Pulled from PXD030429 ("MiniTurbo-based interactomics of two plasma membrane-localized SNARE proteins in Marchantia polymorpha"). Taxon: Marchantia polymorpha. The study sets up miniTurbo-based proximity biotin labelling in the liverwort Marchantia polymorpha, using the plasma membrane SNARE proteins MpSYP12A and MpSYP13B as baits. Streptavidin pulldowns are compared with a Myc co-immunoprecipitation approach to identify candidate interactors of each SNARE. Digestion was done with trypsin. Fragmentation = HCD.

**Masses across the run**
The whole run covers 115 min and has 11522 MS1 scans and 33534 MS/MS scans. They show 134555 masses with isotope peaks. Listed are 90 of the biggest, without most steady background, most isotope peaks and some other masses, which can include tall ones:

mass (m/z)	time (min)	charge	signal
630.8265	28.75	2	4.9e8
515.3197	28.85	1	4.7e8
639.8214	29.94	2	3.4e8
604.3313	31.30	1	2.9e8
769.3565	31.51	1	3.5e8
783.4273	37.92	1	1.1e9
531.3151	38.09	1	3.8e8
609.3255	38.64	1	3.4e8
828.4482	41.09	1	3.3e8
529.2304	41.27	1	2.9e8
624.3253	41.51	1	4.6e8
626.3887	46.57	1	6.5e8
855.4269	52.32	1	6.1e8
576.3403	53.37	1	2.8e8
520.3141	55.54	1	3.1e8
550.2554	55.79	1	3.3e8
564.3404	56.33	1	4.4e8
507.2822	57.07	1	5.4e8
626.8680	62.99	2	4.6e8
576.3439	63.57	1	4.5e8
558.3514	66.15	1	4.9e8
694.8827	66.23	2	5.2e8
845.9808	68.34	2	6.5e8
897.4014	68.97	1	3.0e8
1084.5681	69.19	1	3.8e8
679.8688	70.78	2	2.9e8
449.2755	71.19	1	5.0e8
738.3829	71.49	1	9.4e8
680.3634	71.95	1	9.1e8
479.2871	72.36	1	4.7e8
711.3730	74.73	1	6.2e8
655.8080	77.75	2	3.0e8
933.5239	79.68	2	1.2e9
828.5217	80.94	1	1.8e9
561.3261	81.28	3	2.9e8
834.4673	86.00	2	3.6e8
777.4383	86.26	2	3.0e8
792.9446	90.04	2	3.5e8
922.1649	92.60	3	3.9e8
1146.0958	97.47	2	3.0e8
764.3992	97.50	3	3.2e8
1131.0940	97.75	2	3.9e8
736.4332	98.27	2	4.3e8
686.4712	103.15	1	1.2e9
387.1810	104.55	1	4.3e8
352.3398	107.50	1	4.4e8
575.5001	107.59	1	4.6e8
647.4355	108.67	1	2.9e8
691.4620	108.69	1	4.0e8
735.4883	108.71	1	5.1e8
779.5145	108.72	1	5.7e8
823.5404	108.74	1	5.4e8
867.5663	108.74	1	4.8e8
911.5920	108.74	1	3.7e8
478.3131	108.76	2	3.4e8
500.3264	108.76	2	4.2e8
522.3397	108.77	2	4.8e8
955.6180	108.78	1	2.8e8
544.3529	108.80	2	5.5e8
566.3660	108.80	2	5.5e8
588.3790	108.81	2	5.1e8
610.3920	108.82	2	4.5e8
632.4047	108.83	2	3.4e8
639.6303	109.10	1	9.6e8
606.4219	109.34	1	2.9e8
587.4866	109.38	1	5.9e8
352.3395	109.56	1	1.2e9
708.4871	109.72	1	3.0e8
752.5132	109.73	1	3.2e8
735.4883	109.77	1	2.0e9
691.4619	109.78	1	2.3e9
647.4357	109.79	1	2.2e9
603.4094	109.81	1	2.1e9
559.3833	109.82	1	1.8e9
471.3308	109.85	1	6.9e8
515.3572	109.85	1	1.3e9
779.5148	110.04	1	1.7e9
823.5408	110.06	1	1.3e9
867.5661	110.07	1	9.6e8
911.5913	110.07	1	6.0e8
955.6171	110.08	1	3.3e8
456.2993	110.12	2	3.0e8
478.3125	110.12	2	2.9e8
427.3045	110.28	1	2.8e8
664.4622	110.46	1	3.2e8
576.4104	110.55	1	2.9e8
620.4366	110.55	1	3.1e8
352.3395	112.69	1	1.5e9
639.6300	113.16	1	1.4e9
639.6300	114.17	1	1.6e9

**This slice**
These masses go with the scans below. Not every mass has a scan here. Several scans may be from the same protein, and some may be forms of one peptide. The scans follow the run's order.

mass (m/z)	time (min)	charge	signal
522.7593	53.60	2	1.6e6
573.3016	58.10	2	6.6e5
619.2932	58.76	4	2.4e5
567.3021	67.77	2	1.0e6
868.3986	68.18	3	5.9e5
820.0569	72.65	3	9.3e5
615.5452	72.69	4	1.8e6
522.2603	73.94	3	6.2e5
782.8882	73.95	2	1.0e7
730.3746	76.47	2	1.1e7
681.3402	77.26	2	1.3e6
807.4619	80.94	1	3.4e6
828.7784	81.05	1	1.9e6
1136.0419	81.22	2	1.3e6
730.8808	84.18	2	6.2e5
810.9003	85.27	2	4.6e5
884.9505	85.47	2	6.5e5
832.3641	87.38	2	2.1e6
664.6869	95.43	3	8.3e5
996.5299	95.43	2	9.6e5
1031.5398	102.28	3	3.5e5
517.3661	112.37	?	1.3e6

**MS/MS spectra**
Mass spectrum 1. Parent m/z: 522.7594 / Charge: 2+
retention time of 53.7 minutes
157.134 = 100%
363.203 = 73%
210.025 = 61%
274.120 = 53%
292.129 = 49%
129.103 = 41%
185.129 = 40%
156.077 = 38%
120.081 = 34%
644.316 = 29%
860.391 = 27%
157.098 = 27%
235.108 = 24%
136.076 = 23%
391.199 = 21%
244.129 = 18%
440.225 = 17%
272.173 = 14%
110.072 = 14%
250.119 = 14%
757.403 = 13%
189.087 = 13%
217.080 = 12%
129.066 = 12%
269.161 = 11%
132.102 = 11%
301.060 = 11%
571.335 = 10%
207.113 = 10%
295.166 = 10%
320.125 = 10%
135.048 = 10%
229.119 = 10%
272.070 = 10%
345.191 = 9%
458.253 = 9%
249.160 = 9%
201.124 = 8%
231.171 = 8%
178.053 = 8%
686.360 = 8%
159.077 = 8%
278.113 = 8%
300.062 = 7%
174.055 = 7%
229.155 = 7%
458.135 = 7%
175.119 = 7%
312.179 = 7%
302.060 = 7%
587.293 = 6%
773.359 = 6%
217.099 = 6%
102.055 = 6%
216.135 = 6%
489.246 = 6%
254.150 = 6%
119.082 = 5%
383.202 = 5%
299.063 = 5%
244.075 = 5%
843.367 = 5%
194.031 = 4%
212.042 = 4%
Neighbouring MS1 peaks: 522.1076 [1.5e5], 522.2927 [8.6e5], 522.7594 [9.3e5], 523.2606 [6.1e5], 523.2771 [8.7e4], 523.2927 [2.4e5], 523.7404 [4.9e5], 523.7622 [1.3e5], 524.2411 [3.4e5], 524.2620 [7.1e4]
Peak labels:
y1 +H 156.077
y2 +L 269.161
y3 +N 383.202
y4 +G 440.225
y5 +F 587.293
y6 +G 644.316
y7 +E 773.359
y8 +S 860.391
b2 +AL 185.129
y8-17 843.367
b3-18 254.150
a2 157.134
imm(E) 102.055
imm(H) 110.072
imm(F) 120.081
Peptide candidates:
1. ALSEGFGNLH 0.99
From: NB-ARC domain-containing protein (Mp_4g22030, A0AAF6BCH4)

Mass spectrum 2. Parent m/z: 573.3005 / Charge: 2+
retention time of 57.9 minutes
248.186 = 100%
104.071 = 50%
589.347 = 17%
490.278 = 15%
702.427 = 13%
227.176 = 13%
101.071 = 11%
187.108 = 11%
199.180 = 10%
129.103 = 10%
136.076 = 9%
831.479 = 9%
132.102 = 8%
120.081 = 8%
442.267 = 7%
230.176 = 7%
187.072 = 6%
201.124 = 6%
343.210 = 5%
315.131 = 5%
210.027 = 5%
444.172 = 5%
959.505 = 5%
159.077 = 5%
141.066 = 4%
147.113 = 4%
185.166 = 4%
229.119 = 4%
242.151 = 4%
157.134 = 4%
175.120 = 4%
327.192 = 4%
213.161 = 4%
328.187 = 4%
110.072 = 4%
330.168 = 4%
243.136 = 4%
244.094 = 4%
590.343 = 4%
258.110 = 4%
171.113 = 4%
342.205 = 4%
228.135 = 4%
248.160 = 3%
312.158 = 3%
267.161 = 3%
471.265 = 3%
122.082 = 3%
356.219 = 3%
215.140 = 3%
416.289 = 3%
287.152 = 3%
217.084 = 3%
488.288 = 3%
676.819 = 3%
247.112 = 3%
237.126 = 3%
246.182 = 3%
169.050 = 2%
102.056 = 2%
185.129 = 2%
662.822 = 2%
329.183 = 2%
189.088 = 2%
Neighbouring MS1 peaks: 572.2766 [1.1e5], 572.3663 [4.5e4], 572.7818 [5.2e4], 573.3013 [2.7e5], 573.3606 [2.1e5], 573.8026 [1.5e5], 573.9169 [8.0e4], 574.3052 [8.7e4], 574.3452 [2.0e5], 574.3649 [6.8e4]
Peak labels:
y2 +PA 187.108
y3 +R 343.210
y4 +F 490.278
y5 +V 589.347
y6 +L 702.427
y7 +E 831.479
b2 +AD 187.072
b3 +Q 315.131
b4 +E 444.172
b8 959.505
y8-18(2+) 471.265
a2 159.077
internal-ELV 342.205
imm(Q) 101.071
imm(E) 102.056
imm(F) 120.081
Peptide candidates:
1. ADQELVFRPA 0.99
From: RNA helicase (Mp_4g02780, A0AAF6B5M3)

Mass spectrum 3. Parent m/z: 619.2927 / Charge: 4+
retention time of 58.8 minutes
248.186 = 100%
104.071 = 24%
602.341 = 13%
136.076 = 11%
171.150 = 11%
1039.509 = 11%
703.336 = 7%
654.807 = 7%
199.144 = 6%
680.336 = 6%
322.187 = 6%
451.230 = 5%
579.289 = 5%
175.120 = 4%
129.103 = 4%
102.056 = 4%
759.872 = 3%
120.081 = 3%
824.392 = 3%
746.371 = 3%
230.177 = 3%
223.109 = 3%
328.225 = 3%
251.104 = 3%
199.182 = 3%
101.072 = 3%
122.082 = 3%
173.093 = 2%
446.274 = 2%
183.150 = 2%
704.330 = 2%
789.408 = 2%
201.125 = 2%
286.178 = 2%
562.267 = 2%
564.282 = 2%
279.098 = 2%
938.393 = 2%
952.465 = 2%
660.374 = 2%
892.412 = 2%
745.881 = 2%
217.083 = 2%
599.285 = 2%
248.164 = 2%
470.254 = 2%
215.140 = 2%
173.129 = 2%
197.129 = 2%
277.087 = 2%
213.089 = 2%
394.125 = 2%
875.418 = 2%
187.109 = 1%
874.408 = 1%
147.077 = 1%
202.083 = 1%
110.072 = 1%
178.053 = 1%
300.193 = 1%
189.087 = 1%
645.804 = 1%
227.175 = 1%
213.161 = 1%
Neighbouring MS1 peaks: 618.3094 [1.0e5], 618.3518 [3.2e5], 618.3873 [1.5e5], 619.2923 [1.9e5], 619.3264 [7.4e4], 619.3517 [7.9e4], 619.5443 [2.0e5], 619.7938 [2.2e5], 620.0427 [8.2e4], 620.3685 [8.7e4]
Peak labels:
y1 +R 175.120
y2 +F 322.187
y3 +E 451.230
y4 +Q 579.289
y5 +T 680.336
b2 +YD 279.098
b3 +D 394.125
b11(2+) 654.807
b12(2+) +P 703.336
b13(2+) +I 759.872
b14(2+) +E 824.392
y4-17 562.267
y7-64 892.412
y7-18 938.393
b11-18(2+) 645.804
a2 251.104
internal-VVS 286.178
imm(Q) 101.072
imm(E) 102.056
imm(F) 120.081
imm(Y) 136.076
Peptide candidates:
1. YDDSEKRVVSEPIEM(ox)TQEFR 0.99
From: NADH dehydrogenase [ubiquinone] iron-sulfur protein 3 (NAD9, P34944)

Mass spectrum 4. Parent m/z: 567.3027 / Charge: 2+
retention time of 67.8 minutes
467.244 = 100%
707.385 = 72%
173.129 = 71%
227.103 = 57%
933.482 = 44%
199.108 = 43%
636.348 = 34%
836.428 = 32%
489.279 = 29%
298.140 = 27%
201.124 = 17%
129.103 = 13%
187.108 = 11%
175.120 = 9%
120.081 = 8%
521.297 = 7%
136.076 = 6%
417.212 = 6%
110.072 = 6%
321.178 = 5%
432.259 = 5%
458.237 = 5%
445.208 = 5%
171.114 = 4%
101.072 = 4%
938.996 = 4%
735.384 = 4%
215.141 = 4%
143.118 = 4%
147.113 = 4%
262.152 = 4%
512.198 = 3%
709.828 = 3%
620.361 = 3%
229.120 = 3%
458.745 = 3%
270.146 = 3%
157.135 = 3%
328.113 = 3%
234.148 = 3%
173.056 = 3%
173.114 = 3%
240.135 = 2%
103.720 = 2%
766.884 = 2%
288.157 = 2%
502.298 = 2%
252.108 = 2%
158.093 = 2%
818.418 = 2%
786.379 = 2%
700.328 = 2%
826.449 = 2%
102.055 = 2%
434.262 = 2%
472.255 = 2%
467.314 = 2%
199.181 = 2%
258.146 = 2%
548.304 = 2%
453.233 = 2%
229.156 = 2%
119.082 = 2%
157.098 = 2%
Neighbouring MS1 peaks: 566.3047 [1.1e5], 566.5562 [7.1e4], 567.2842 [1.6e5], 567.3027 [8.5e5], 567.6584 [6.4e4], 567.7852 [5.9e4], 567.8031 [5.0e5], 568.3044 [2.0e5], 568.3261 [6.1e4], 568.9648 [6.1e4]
Peak labels:
y1 +R 175.120
y2 +S 262.152
y4 +GL 432.259
y5 +G 489.279
y6 +F 636.348
y7 +A 707.385
y8 +E 836.428
y9 +P 933.482
y9(2+) 467.244
b2 +SL 201.124
y1-17 158.093
y5-17 472.255
y8-18 818.418
y9-18(2+) 458.237
a2 173.129
internal-GL-28 143.118
internal-GL 171.114
internal-PE-28 199.108
internal-PE 227.103
internal-PEA 298.140
internal-PEAF 445.208
imm(E) 102.055
imm(F) 120.081
Peptide candidates:
1. SLPEAFGGLSR 0.99
From: NB-ARC domain-containing protein (Mp_4g22030, A0AAF6BCH4)
Probable second peptide in the scan: EKHNFLHPSPDDLDVSLSSK/4 at m/z 567.03, with y1 147.113, y2 234.148, b2 258.146, y3 321.178, y4 434.262, y5 521.297, y6 620.361

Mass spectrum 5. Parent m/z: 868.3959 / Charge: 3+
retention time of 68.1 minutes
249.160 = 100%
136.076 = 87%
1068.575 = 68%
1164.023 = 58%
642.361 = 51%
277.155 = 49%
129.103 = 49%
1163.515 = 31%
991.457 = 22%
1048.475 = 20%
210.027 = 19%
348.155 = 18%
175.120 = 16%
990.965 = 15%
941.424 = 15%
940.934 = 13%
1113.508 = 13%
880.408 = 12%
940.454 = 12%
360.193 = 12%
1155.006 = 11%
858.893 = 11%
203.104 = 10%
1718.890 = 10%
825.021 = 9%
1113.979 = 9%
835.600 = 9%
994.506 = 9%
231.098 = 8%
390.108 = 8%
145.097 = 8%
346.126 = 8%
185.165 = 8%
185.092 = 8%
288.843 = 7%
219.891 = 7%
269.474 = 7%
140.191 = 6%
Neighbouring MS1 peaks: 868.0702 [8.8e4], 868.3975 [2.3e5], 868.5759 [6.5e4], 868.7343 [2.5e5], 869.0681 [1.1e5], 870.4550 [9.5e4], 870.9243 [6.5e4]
Peak labels:
y1 +R 175.120
y5 642.361
y9 1068.575
y15(2+) 940.934
y16(2+) +T 991.457
y19(2+) +TED 1164.023
b2 +LY 277.155
y19-18(2+) 1155.006
b3-18 360.193
a2 249.160
internal-TE-28 203.104
internal-TE 231.098
internal-TED 346.126
imm(Y) 136.076
Peptide candidates:
1. LYTEDTYC(cam)N(deam)DMKPETVPEIQR 0.70
2. LYTEDTYC(cam)NDMKPETVPEIQR as its M+1 isotope 0.10
Deamidation and a 13C precursor both add about 1 Da.
From: RNA helicase (Mp_4g02780, A0AAF6B5M3), if the peptide is right

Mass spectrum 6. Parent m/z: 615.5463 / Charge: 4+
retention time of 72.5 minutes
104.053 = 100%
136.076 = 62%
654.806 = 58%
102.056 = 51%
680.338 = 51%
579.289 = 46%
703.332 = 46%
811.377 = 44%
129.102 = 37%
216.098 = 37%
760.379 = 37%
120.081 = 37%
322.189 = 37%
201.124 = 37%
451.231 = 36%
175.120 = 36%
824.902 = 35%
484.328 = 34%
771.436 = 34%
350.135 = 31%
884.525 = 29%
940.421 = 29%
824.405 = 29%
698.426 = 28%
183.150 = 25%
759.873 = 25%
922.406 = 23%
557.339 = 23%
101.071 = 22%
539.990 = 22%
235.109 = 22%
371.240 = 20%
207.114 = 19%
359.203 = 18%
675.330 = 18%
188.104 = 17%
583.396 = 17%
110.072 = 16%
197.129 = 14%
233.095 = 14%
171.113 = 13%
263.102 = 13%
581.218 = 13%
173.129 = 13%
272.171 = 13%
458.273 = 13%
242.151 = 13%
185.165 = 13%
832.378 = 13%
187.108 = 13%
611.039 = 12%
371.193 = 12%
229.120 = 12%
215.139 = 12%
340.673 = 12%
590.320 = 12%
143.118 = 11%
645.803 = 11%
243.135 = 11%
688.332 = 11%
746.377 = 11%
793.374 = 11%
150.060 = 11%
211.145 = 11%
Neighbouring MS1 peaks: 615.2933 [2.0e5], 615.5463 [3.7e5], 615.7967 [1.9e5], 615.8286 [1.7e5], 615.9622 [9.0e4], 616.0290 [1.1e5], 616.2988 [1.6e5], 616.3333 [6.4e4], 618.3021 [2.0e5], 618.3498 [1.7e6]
Peak labels:
y1 +R 175.120
y2 +F 322.189
y3 +E 451.231
y4 +Q 579.289
y5 +T 680.338
y5(2+) 340.673
y6 +M 811.377
y7 +E 940.421
b11(2+) 654.806
b12(2+) +P 703.332
b13(2+) +I 759.873
b14(2+) +E 824.405
y6-18 793.374
y7-18 922.406
b11-18(2+) 645.803
prec-17(4+) 611.039
internal-PI-28 183.150
internal-VS 187.108
internal-PI 211.145
internal-IE-28 215.139
internal-MT 233.095
internal-IE 243.135
imm(Q) 101.071
imm(E) 102.056
imm(M) 104.053
imm(F) 120.081
imm(Y) 136.076
b13(2+) isotope 760.379
b14(2+) isotope 824.902
Peptide candidates:
1. YDDSEKRVVSEPIEMTQEFR as its M+1 isotope 0.90
From: NADH dehydrogenase [ubiquinone] iron-sulfur protein 3 (NAD9, P34944)

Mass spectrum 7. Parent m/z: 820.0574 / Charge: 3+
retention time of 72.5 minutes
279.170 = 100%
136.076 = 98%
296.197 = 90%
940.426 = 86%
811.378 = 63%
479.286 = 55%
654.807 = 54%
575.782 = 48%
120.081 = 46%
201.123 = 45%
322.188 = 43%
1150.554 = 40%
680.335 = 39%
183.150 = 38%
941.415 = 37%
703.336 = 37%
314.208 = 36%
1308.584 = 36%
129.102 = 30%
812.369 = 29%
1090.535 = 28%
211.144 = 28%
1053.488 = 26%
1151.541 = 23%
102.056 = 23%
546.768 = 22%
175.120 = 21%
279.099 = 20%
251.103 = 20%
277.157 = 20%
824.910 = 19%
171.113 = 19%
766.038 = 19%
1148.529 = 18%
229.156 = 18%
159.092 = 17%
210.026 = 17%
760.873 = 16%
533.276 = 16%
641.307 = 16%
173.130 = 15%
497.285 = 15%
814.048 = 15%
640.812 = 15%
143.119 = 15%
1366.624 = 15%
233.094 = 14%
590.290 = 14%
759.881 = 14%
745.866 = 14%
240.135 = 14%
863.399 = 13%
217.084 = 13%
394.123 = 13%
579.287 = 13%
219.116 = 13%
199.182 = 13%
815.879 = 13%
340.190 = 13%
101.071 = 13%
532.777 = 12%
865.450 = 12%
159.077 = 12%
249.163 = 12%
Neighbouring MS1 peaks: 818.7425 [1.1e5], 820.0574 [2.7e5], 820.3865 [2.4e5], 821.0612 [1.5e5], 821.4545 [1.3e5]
Against scan 3, the neutral mass is about 15.99 Da lighter. Shared peaks include scan 3's b3, b11(2+), b12(2+), b13(2+), y1, y2, y4 and y5.
Peak labels:
y1 +R 175.120
y2 +F 322.188
y4 +QE 579.287
y5 +T 680.335
y6 +M 811.378
y7 +E 940.426
y8 +I 1053.488
y9 +P 1150.554
y9(2+) 575.782
y11 +SE 1366.624
y18(2+) 1090.535
b2 +YD 279.099
b3 +D 394.123
b9(2+) 546.768
b10(2+) +S 590.290
b11 +E 1308.584
b11(2+) 654.807
b12(2+) +P 703.336
b13(2+) +I 759.881
b14-17(2+) 815.879
a2 251.103
prec-18(3+) 814.048
internal-PI-28 183.150
internal-PI 211.144
internal-MT 233.094
imm(Q) 101.071
imm(E) 102.056
imm(F) 120.081
imm(Y) 136.076
Peptide candidates:
1. YDDSEKRVVSEPIEMTQEFR 0.99
From: NADH dehydrogenase [ubiquinone] iron-sulfur protein 3 (NAD9, P34944)

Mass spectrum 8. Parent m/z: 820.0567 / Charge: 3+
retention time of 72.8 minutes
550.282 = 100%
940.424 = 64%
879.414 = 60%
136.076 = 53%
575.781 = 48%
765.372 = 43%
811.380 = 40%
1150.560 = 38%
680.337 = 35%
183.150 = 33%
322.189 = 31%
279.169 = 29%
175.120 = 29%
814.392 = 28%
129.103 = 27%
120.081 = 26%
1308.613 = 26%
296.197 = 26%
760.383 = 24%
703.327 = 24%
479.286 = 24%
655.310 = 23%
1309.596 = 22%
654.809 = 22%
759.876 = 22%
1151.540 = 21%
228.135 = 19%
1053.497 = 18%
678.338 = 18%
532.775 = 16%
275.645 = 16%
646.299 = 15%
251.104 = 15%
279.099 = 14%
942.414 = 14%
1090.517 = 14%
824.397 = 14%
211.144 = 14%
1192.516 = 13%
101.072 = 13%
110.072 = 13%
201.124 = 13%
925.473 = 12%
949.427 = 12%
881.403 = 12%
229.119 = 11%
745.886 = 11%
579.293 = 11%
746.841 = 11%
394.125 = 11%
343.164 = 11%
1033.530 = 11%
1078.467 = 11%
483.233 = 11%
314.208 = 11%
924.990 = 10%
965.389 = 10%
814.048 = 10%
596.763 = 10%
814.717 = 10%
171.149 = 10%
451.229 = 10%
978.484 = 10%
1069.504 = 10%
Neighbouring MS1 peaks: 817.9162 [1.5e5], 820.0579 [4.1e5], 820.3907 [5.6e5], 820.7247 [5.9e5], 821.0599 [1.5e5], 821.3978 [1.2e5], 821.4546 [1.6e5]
Same precursor as scan 7 and at about the same time. Recurring here: that scan's y2, y4, y5, y6, y7, y8, y9 and y9(2+).
Peak labels:
y1 +R 175.120
y2 +F 322.189
y3 +E 451.229
y4 +Q 579.293
y5 +T 680.337
y6 +M 811.380
y7 +E 940.424
y8 +I 1053.497
y9 +P 1150.560
y9(2+) 575.781
y15(2+) 924.990
b2 +YD 279.099
b3 +D 394.125
b11 1308.613
b11(2+) 654.809
b12(2+) +P 703.327
b13(2+) +I 759.876
b14(2+) +E 824.397
b11-17(2+) 646.299
b15-17(2+) 881.403
a2 251.104
prec-18(3+) 814.048
prec-17(3+) 814.392
internal-PI-28 183.150
internal-PI 211.144
imm(Q) 101.072
imm(F) 120.081
imm(Y) 136.076
b11(2+) isotope 655.310
b13(2+) isotope 760.383
Peptide candidates:
1. YDDSEKRVVSEPIEMTQEFR 0.99
From: NADH dehydrogenase [ubiquinone] iron-sulfur protein 3 (NAD9, P34944)

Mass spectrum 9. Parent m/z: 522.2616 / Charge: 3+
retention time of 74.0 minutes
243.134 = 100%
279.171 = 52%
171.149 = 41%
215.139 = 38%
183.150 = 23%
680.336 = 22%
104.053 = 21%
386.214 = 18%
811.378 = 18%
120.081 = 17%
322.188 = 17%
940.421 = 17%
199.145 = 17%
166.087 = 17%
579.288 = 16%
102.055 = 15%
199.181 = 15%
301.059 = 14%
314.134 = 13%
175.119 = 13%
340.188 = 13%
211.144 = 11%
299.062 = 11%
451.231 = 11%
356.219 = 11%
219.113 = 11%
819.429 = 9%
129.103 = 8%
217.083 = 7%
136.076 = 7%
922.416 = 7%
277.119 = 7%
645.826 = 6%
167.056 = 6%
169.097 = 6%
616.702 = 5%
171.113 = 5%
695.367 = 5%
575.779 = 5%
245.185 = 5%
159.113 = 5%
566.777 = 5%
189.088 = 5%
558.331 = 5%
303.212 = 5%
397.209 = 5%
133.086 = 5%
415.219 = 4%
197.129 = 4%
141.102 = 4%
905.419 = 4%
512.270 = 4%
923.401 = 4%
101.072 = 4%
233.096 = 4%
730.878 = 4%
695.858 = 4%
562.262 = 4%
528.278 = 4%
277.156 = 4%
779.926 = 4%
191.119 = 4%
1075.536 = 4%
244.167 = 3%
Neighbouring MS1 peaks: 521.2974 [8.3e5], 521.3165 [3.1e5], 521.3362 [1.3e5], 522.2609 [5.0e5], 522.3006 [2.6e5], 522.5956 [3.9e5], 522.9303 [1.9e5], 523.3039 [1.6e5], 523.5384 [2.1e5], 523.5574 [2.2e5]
Relative to scan 8, the neutral mass is about 893.39 Da lighter. The peaks in common include that scan's y1, y2, y3, y4, y5, y6, y7 and y9(2+). Shifted by that mass: that scan's b11 to 415.219 (b4 here).
Peak labels:
y1 +R 175.119
y2 +F 322.188
y3 +E 451.231
y4 +Q 579.288
y5 +T 680.336
y6 +M 811.378
y7 +E 940.421
y9(2+) +PI 575.779
b2 +VV 199.145
b4 +SE 415.219
b5 +P 512.270
y4-17 562.262
y7-18 922.416
y7-17 923.401
y9-18(2+) 566.777
b4-18 397.209
a2 171.149
internal-SEP 314.134
internal-EPI 340.188
imm(Q) 101.072
imm(E) 102.055
imm(M) 104.053
imm(F) 120.081
Peptide candidates:
1. VVSEPIEMTQEFR 0.99
From: NADH dehydrogenase [ubiquinone] iron-sulfur protein 3 (NAD9, P34944)

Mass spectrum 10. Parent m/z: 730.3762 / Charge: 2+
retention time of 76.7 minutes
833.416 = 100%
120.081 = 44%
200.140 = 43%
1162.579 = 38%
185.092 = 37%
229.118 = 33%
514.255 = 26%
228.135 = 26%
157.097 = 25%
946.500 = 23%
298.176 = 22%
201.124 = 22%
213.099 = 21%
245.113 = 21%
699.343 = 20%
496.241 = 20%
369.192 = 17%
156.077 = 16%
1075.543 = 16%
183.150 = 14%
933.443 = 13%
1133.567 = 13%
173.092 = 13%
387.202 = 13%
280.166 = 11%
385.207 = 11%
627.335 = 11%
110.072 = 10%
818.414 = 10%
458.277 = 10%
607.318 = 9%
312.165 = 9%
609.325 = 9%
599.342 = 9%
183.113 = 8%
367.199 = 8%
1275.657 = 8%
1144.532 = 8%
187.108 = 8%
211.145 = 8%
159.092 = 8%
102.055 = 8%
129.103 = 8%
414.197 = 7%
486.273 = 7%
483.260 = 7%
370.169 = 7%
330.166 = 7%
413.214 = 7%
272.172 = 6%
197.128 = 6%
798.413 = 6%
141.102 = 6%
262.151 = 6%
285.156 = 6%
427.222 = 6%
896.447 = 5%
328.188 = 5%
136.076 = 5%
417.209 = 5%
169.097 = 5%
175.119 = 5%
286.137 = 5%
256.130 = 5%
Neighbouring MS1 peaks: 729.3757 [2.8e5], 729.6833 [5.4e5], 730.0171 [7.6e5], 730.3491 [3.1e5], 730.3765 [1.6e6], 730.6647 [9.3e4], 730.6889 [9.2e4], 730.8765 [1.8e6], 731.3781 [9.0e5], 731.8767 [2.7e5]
Peak labels:
y1 +R 175.119
y2 +P 272.172
y5 +SFT 607.318
y7 +PE 833.416
y7(2+) 417.209
y8 +L 946.500
y9 +E 1075.543
y10 +S 1162.579
y11 +I 1275.657
b2 +SP 185.092
b3 +I 298.176
b4 +S 385.207
b5 +E 514.255
b6 +L 627.335
b3-18 280.166
b4-18 367.199
b5-18 496.241
b6-18 609.325
a2 157.097
a6 599.342
internal-IS-18 183.113
internal-PI-28 183.150
internal-IS 201.124
internal-PI 211.145
internal-ISE 330.166
internal-PISE 427.222
imm(E) 102.055
imm(F) 120.081
Peptide candidates:
1. SPISELPESFTPR 0.99
From: NB-ARC domain-containing protein (Mp_4g22030, A0AAF6BCH4)

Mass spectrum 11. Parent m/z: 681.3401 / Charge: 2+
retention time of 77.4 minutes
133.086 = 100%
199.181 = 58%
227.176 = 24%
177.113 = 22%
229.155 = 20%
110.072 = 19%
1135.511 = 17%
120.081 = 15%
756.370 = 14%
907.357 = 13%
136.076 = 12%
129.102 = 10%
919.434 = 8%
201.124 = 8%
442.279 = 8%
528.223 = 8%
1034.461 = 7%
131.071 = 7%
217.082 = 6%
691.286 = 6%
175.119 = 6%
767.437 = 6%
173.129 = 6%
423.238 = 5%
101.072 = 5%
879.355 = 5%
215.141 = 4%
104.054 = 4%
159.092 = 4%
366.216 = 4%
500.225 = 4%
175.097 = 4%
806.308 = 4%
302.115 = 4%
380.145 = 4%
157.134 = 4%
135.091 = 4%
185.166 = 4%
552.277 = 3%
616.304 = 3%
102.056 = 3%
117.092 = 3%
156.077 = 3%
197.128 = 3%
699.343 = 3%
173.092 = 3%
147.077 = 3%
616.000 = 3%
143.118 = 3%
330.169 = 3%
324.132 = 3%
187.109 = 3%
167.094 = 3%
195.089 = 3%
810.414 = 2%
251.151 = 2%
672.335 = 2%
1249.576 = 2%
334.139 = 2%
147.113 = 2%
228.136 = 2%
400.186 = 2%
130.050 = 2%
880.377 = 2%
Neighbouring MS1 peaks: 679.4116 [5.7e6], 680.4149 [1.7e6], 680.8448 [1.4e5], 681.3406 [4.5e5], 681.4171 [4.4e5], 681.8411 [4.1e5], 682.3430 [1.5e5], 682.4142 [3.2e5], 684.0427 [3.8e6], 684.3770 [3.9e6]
Peak labels:
y2 +PL 229.155
y3 +H 366.216
y4 +G 423.238
y5 +E 552.277
y6 +F 699.343
y7 +G 756.370
y8 +Y 919.434
y9 +D 1034.461
y10 +T 1135.511
b2 +IL 227.176
b7 810.414
a2 199.181
prec-18(2+) 672.335
internal-GH-28 167.094
internal-GH 195.089
internal-LT-18 197.128
internal-LT 215.141
internal-TD 217.082
internal-EGH 324.132
internal-LTD 330.169
internal-GFE 334.139
internal-TDY 380.145
imm(E) 102.056
imm(H) 110.072
imm(F) 120.081
imm(Y) 136.076
Peptide candidates:
1. ILTDYGFEGHPL 0.99
From: NADH dehydrogenase [ubiquinone] iron-sulfur protein 3 (NAD9, P34944)

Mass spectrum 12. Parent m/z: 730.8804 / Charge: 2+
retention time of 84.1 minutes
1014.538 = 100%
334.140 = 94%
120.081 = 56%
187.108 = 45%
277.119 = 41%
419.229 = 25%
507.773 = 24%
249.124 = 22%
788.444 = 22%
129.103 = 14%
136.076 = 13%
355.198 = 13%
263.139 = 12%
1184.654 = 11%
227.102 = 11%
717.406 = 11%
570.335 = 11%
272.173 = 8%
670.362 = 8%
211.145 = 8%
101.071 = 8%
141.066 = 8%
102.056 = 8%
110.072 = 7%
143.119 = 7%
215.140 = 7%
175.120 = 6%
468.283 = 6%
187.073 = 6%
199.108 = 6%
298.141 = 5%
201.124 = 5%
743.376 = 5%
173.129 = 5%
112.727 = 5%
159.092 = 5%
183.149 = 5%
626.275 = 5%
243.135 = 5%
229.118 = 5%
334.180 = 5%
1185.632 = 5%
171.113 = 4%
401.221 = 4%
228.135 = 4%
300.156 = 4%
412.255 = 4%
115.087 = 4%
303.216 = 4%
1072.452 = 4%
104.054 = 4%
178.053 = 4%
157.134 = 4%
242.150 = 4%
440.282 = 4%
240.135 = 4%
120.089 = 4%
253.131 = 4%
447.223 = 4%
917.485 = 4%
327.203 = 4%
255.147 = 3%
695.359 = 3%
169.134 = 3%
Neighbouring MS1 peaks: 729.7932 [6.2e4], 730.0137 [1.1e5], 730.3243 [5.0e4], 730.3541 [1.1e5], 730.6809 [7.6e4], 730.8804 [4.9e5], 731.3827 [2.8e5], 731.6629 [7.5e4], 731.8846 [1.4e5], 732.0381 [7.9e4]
Peak labels:
y1 +R 175.120
y2 +P 272.173
y5 +GQL 570.335
y6 +F 717.406
y7 +A 788.444
y8 +E 917.485
y9 +P 1014.538
y9(2+) 507.773
y11 +GL 1184.654
b2 +FE 277.119
b3 +G 334.140
b4 +L 447.223
y2-17 255.147
a2 249.124
a4 419.229
internal-GL-28 143.119
internal-GL 171.113
internal-LP-28 183.149
internal-EG 187.073
internal-PE-28 199.108
internal-LP 211.145
internal-PE 227.102
internal-QL 242.150
internal-PEA 298.141
internal-EGL 300.156
imm(Q) 101.071
imm(E) 102.056
imm(F) 120.081
Peptide candidates:
1. FEGLPEAFGQLPR 0.99
From: NB-ARC domain-containing protein (Mp_4g22030, A0AAF6BCH4)

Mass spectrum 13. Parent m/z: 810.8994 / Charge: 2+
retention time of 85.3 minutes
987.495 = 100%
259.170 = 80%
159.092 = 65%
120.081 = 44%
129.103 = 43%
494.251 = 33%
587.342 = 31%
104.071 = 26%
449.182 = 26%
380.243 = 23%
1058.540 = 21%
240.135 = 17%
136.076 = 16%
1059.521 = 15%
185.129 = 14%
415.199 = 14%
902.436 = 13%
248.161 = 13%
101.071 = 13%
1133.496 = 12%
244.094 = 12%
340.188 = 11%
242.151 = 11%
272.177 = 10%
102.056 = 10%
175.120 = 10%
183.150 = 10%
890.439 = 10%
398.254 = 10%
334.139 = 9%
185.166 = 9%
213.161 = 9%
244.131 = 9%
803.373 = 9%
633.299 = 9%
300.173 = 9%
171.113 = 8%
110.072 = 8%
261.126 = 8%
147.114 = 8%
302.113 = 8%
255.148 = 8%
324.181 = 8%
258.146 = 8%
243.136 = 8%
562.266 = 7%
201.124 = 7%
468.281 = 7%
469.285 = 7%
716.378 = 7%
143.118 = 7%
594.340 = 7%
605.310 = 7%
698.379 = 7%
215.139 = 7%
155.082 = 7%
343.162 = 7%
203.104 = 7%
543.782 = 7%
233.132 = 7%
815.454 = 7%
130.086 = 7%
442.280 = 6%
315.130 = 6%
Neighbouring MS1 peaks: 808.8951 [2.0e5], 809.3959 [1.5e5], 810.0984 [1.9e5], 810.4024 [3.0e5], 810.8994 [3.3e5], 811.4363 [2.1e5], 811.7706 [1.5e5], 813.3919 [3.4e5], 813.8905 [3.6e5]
Peak labels:
y1 +R 175.120
y8 890.439
y9 +P 987.495
y9(2+) 494.251
y10 +A 1058.540
b3 +FDW 449.182
b4 +L 562.266
b5 +A 633.299
a5 605.310
internal-DWL 415.199
imm(E) 102.056
imm(F) 120.081
imm(W) 159.092
Peptide candidates:
1. FDWLAPPSSEAMIR as its M+1 isotope 0.70
From: RNA helicase (Mp_4g02780, A0AAF6B5M3), if the peptide is right

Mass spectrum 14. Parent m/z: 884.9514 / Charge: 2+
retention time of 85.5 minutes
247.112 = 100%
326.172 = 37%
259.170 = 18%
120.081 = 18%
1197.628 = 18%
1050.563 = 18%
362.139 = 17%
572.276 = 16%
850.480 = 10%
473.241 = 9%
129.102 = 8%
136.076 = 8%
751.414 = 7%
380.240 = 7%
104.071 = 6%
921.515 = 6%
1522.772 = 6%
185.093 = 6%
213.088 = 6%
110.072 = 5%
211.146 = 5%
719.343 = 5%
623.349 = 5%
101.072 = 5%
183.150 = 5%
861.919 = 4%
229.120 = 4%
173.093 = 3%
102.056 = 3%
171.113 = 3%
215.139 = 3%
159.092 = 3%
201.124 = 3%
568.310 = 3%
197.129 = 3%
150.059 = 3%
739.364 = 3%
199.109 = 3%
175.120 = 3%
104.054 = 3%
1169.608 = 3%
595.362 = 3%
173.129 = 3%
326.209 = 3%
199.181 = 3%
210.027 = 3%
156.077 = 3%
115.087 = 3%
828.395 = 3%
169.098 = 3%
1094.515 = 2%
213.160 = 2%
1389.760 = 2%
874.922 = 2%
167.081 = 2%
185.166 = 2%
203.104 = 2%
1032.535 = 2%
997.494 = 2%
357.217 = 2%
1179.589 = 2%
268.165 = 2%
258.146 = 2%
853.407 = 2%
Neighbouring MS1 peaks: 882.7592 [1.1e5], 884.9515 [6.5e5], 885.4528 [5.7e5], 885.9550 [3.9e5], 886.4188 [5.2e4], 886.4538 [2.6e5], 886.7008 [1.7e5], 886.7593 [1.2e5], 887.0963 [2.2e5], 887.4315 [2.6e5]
Peak labels:
y1 +M 150.059
y2 +P 247.112
y3 +D 362.139
y5 +PL 572.276
y6 +F 719.343
b2 +LT 215.139
b6 623.349
b7 +Q 751.414
b8 +V 850.480
b9 +A 921.515
b10 +E 1050.563
b11 +F 1197.628
b14 +PLD 1522.772
b2-18 197.129
b10-18 1032.535
b13-18 1389.760
internal-LG 171.113
internal-PL-28 183.150
internal-DP-28 185.093
internal-LD-28 201.124
internal-TT 203.104
internal-PL 211.146
internal-DP 213.088
internal-LD 229.120
internal-PLD 326.172
internal-FPLD 473.241
imm(Q) 101.072
imm(E) 102.056
imm(M) 104.054
imm(H) 110.072
imm(F) 120.081
Peptide candidates:
1. LTTLGHQVAEFPLDPM 0.99
From: RNA helicase (Mp_4g02780, A0AAF6B5M3)

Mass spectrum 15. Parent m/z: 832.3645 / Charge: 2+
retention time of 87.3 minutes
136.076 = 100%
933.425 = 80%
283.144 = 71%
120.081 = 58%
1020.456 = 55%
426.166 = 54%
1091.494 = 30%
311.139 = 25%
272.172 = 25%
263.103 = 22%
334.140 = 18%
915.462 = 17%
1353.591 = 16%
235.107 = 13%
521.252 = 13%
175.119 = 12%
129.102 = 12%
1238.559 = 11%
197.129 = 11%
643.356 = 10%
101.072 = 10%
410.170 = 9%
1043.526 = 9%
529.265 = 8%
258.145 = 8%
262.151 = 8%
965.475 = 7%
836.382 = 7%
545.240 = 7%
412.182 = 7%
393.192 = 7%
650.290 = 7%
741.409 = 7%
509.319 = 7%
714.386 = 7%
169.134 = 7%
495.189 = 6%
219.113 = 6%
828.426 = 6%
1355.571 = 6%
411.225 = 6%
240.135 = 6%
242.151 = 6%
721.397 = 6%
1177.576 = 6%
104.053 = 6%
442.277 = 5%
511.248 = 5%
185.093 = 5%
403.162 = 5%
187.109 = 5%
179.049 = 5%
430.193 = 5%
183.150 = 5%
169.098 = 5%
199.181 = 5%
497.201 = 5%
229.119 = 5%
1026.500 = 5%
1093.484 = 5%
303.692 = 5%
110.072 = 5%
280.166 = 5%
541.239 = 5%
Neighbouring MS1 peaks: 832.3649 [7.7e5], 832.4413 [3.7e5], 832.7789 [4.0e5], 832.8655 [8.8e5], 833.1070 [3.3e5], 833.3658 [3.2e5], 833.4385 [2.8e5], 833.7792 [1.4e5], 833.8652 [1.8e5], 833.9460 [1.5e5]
Peak labels:
y1 +R 175.119
y2 +S 262.151
y3 +M 393.192
y4 +Q 521.252
y5 +E 650.290
y7 +PW 933.425
y8 +S 1020.456
y9 +A 1091.494
y10 +F 1238.559
y11 +D 1353.591
b2 +YF 311.139
b3 +D 426.166
a2 283.144
internal-SP 185.093
internal-FA 219.113
internal-FD-28 235.107
internal-FD 263.103
internal-DFA 334.140
internal-FDF 410.170
internal-PWEQ 541.239
imm(Q) 101.072
imm(M) 104.053
imm(F) 120.081
imm(Y) 136.076
Peptide candidates:
1. YFDFASPWEQMSR 0.99
From: NADH dehydrogenase [ubiquinone] iron-sulfur protein 3 (NAD9, P34944)

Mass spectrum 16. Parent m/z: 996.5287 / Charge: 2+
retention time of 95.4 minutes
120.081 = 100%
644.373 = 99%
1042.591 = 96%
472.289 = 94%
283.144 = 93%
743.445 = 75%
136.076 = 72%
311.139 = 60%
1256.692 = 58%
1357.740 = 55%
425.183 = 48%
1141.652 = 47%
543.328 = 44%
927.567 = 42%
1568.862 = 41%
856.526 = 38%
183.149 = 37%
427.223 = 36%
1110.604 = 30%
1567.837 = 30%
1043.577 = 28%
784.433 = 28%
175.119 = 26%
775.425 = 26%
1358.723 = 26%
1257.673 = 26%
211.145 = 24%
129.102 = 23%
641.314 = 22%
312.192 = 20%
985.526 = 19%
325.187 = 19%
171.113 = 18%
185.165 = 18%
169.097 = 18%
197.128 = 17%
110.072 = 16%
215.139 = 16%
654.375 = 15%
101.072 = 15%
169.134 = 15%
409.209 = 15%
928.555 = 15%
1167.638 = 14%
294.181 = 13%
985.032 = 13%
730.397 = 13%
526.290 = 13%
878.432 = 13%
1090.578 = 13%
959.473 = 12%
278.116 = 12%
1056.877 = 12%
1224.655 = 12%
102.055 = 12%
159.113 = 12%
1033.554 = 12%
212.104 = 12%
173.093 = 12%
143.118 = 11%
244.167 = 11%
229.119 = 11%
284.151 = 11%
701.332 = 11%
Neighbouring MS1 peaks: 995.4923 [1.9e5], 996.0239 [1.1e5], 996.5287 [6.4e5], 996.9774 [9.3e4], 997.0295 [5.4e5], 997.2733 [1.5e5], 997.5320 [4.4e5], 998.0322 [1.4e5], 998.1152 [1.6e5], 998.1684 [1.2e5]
Peak labels:
y1 +R 175.119
y4 +PIS 472.289
y5 +A 543.328
y6 +T 644.373
y7 +V 743.445
y8 +L 856.526
y9 +A 927.567
y10 +D 1042.591
y11 +V 1141.652
y12 +D 1256.692
y13 +T 1357.740
y15(2+) +PL 784.433
b2 +FY 311.139
b3 +N 425.183
y5-17 526.290
y15-18(2+) 775.425
a2 283.144
internal-AP 169.097
internal-TA 173.093
internal-PL-28 183.149
internal-LT-18 197.128
internal-PL 211.145
internal-NP 212.104
internal-LT 215.139
internal-YN 278.116
internal-PLT-18 294.181
internal-PLT 312.192
internal-NPL 325.187
internal-PLTD 427.223
internal-PLTDVD 641.314
imm(F) 120.081
imm(Y) 136.076
Peptide candidates:
1. FYNPLTDVDALVTAPISR 0.99
From: RNA helicase (Mp_4g02780, A0AAF6B5M3)

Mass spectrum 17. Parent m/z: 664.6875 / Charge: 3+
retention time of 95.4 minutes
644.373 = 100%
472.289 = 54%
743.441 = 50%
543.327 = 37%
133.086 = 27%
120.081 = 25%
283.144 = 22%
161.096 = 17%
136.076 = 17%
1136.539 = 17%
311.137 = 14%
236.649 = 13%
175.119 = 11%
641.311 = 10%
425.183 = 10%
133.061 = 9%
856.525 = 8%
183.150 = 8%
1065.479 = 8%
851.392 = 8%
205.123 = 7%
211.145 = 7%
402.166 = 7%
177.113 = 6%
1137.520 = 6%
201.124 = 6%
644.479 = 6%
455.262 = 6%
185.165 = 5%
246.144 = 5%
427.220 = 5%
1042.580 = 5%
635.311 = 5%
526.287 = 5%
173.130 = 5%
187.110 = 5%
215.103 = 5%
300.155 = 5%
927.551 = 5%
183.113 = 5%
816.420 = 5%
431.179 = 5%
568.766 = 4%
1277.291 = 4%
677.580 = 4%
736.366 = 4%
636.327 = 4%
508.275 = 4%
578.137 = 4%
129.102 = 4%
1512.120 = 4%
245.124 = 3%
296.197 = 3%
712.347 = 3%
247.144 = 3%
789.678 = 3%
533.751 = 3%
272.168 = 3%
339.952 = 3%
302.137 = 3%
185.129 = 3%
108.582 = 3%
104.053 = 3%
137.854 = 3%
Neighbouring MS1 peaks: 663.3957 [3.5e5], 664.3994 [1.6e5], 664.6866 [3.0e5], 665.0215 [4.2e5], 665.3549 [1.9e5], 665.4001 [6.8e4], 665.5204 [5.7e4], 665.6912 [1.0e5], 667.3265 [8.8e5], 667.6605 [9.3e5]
Same neutral mass as scan 16, at another charge and at about the same time. Recurring here: scan 16's y1, y4, y5, y6, y7, y8, y9 and y10.
Peak labels:
y1 +R 175.119
y4 +PIS 472.289
y4(2+) 236.649
y5 +A 543.327
y5(2+) 272.168
y6 +T 644.373
y7 +V 743.441
y8 +L 856.525
y9 +A 927.551
y10 +D 1042.580
b2 +FY 311.137
b3 +N 425.183
b5 +PL 635.311
b6 +T 736.366
b7 +D 851.392
b9 +VD 1065.479
b10 +A 1136.539
y2-17 245.124
y4-17 455.262
a2 283.144
internal-VT-28 173.130
internal-VT-18 183.113
internal-PL-28 183.150
internal-AL 185.129
internal-VT 201.124
internal-PL 211.145
internal-DV 215.103
internal-DAL 300.155
internal-PLTD 427.220
internal-TDVD 431.179
internal-PLTDV 526.287
internal-PLTDVD 641.311
imm(F) 120.081
imm(Y) 136.076
Peptide candidates:
1. FYNPLTDVDALVTAPISR 0.99
From: RNA helicase (Mp_4g02780, A0AAF6B5M3)

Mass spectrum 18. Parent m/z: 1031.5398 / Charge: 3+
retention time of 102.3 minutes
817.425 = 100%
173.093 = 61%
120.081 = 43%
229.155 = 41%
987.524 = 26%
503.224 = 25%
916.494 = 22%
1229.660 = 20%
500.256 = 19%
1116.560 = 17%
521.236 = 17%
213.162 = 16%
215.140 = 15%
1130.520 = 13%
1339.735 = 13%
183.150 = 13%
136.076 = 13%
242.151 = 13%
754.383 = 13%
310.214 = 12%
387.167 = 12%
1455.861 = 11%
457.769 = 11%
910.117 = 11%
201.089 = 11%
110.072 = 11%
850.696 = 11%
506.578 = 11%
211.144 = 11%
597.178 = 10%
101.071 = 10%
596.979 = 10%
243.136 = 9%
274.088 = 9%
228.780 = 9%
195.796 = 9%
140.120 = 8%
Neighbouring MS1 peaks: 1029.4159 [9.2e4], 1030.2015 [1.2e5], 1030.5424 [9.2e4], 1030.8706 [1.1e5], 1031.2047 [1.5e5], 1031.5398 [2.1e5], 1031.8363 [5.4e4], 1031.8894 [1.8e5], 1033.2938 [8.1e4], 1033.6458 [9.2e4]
Peak labels:
y7 817.425
y8 +V 916.494
y9 +A 987.524
y11 +IE 1229.660
b6 521.236
b6-18 503.224
imm(Q) 101.071
imm(F) 120.081
Peptide candidates:
1. GTSFGAPSFLENQLAELVIEAVPSVEMVR as its M+2 isotope 0.60
From: glutamate-1-semialdehyde 2,1-aminomutase (MARPO_0094s0038, A0A2R6WG96), if the peptide is right

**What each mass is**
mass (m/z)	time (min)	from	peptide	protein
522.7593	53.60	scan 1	ALSEGFGNLH	NB-ARC domain-containing protein (A0AAF6BCH4)
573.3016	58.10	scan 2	ADQELVFRPA	RNA helicase (A0AAF6B5M3)
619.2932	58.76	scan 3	YDDSEKRVVSEPIEM(ox)TQEFR	NAD9
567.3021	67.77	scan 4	SLPEAFGGLSR	NB-ARC domain-containing protein (A0AAF6BCH4)
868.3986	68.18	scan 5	LYTEDTYC(cam)N(deam)DMKPETVPEIQR (uncertain)	RNA helicase (A0AAF6B5M3), if the peptide is right
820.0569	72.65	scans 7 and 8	YDDSEKRVVSEPIEMTQEFR	NAD9
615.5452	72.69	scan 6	YDDSEKRVVSEPIEMTQEFR as its M+1 isotope	NAD9
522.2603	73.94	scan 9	VVSEPIEMTQEFR	NAD9
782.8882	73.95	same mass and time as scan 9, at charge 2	VVSEPIEMTQEFR	NAD9
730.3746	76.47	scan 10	SPISELPESFTPR	NB-ARC domain-containing protein (A0AAF6BCH4)
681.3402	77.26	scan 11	ILTDYGFEGHPL	NAD9
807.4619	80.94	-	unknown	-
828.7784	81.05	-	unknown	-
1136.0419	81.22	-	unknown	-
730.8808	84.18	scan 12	FEGLPEAFGQLPR	NB-ARC domain-containing protein (A0AAF6BCH4)
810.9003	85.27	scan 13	FDWLAPPSSEAMIR as its M+1 isotope (uncertain)	RNA helicase (A0AAF6B5M3), if the peptide is right
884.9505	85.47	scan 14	LTTLGHQVAEFPLDPM	RNA helicase (A0AAF6B5M3)
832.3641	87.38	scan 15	YFDFASPWEQMSR	NAD9
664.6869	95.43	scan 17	FYNPLTDVDALVTAPISR	RNA helicase (A0AAF6B5M3)
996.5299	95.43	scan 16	FYNPLTDVDALVTAPISR	RNA helicase (A0AAF6B5M3)
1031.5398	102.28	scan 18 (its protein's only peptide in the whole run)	GTSFGAPSFLENQLAELVIEAVPSVEMVR as its M+2 isotope (uncertain)	glutamate-1-semialdehyde 2,1-aminomutase (A0A2R6WG96), if the peptide is right (rests on one peptide)
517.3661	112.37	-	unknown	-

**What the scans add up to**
- Scans 1, 4, 10 and 12: 4 peptides of NB-ARC domain-containing protein (Mp_4g22030, A0AAF6BCH4). These scans cover residues 782-794, 808-818, 832-841 and 1035-1047 of its 1060 residues.
- Scans 2, 14, 16 and 17: 3 peptides of RNA helicase (Mp_4g02780, A0AAF6B5M3). These scans cover residues 320-329, 365-382 and 474-489 of its 693 residues. Scans 5 and 13 may belong here too.
- Scans 3, 6, 7, 8, 9, 11 and 15: 4 peptides of NADH dehydrogenase [ubiquinone] iron-sulfur protein 3 (NAD9, P34944). These scans cover residues 131-142 and 156-188 of its 195 residues.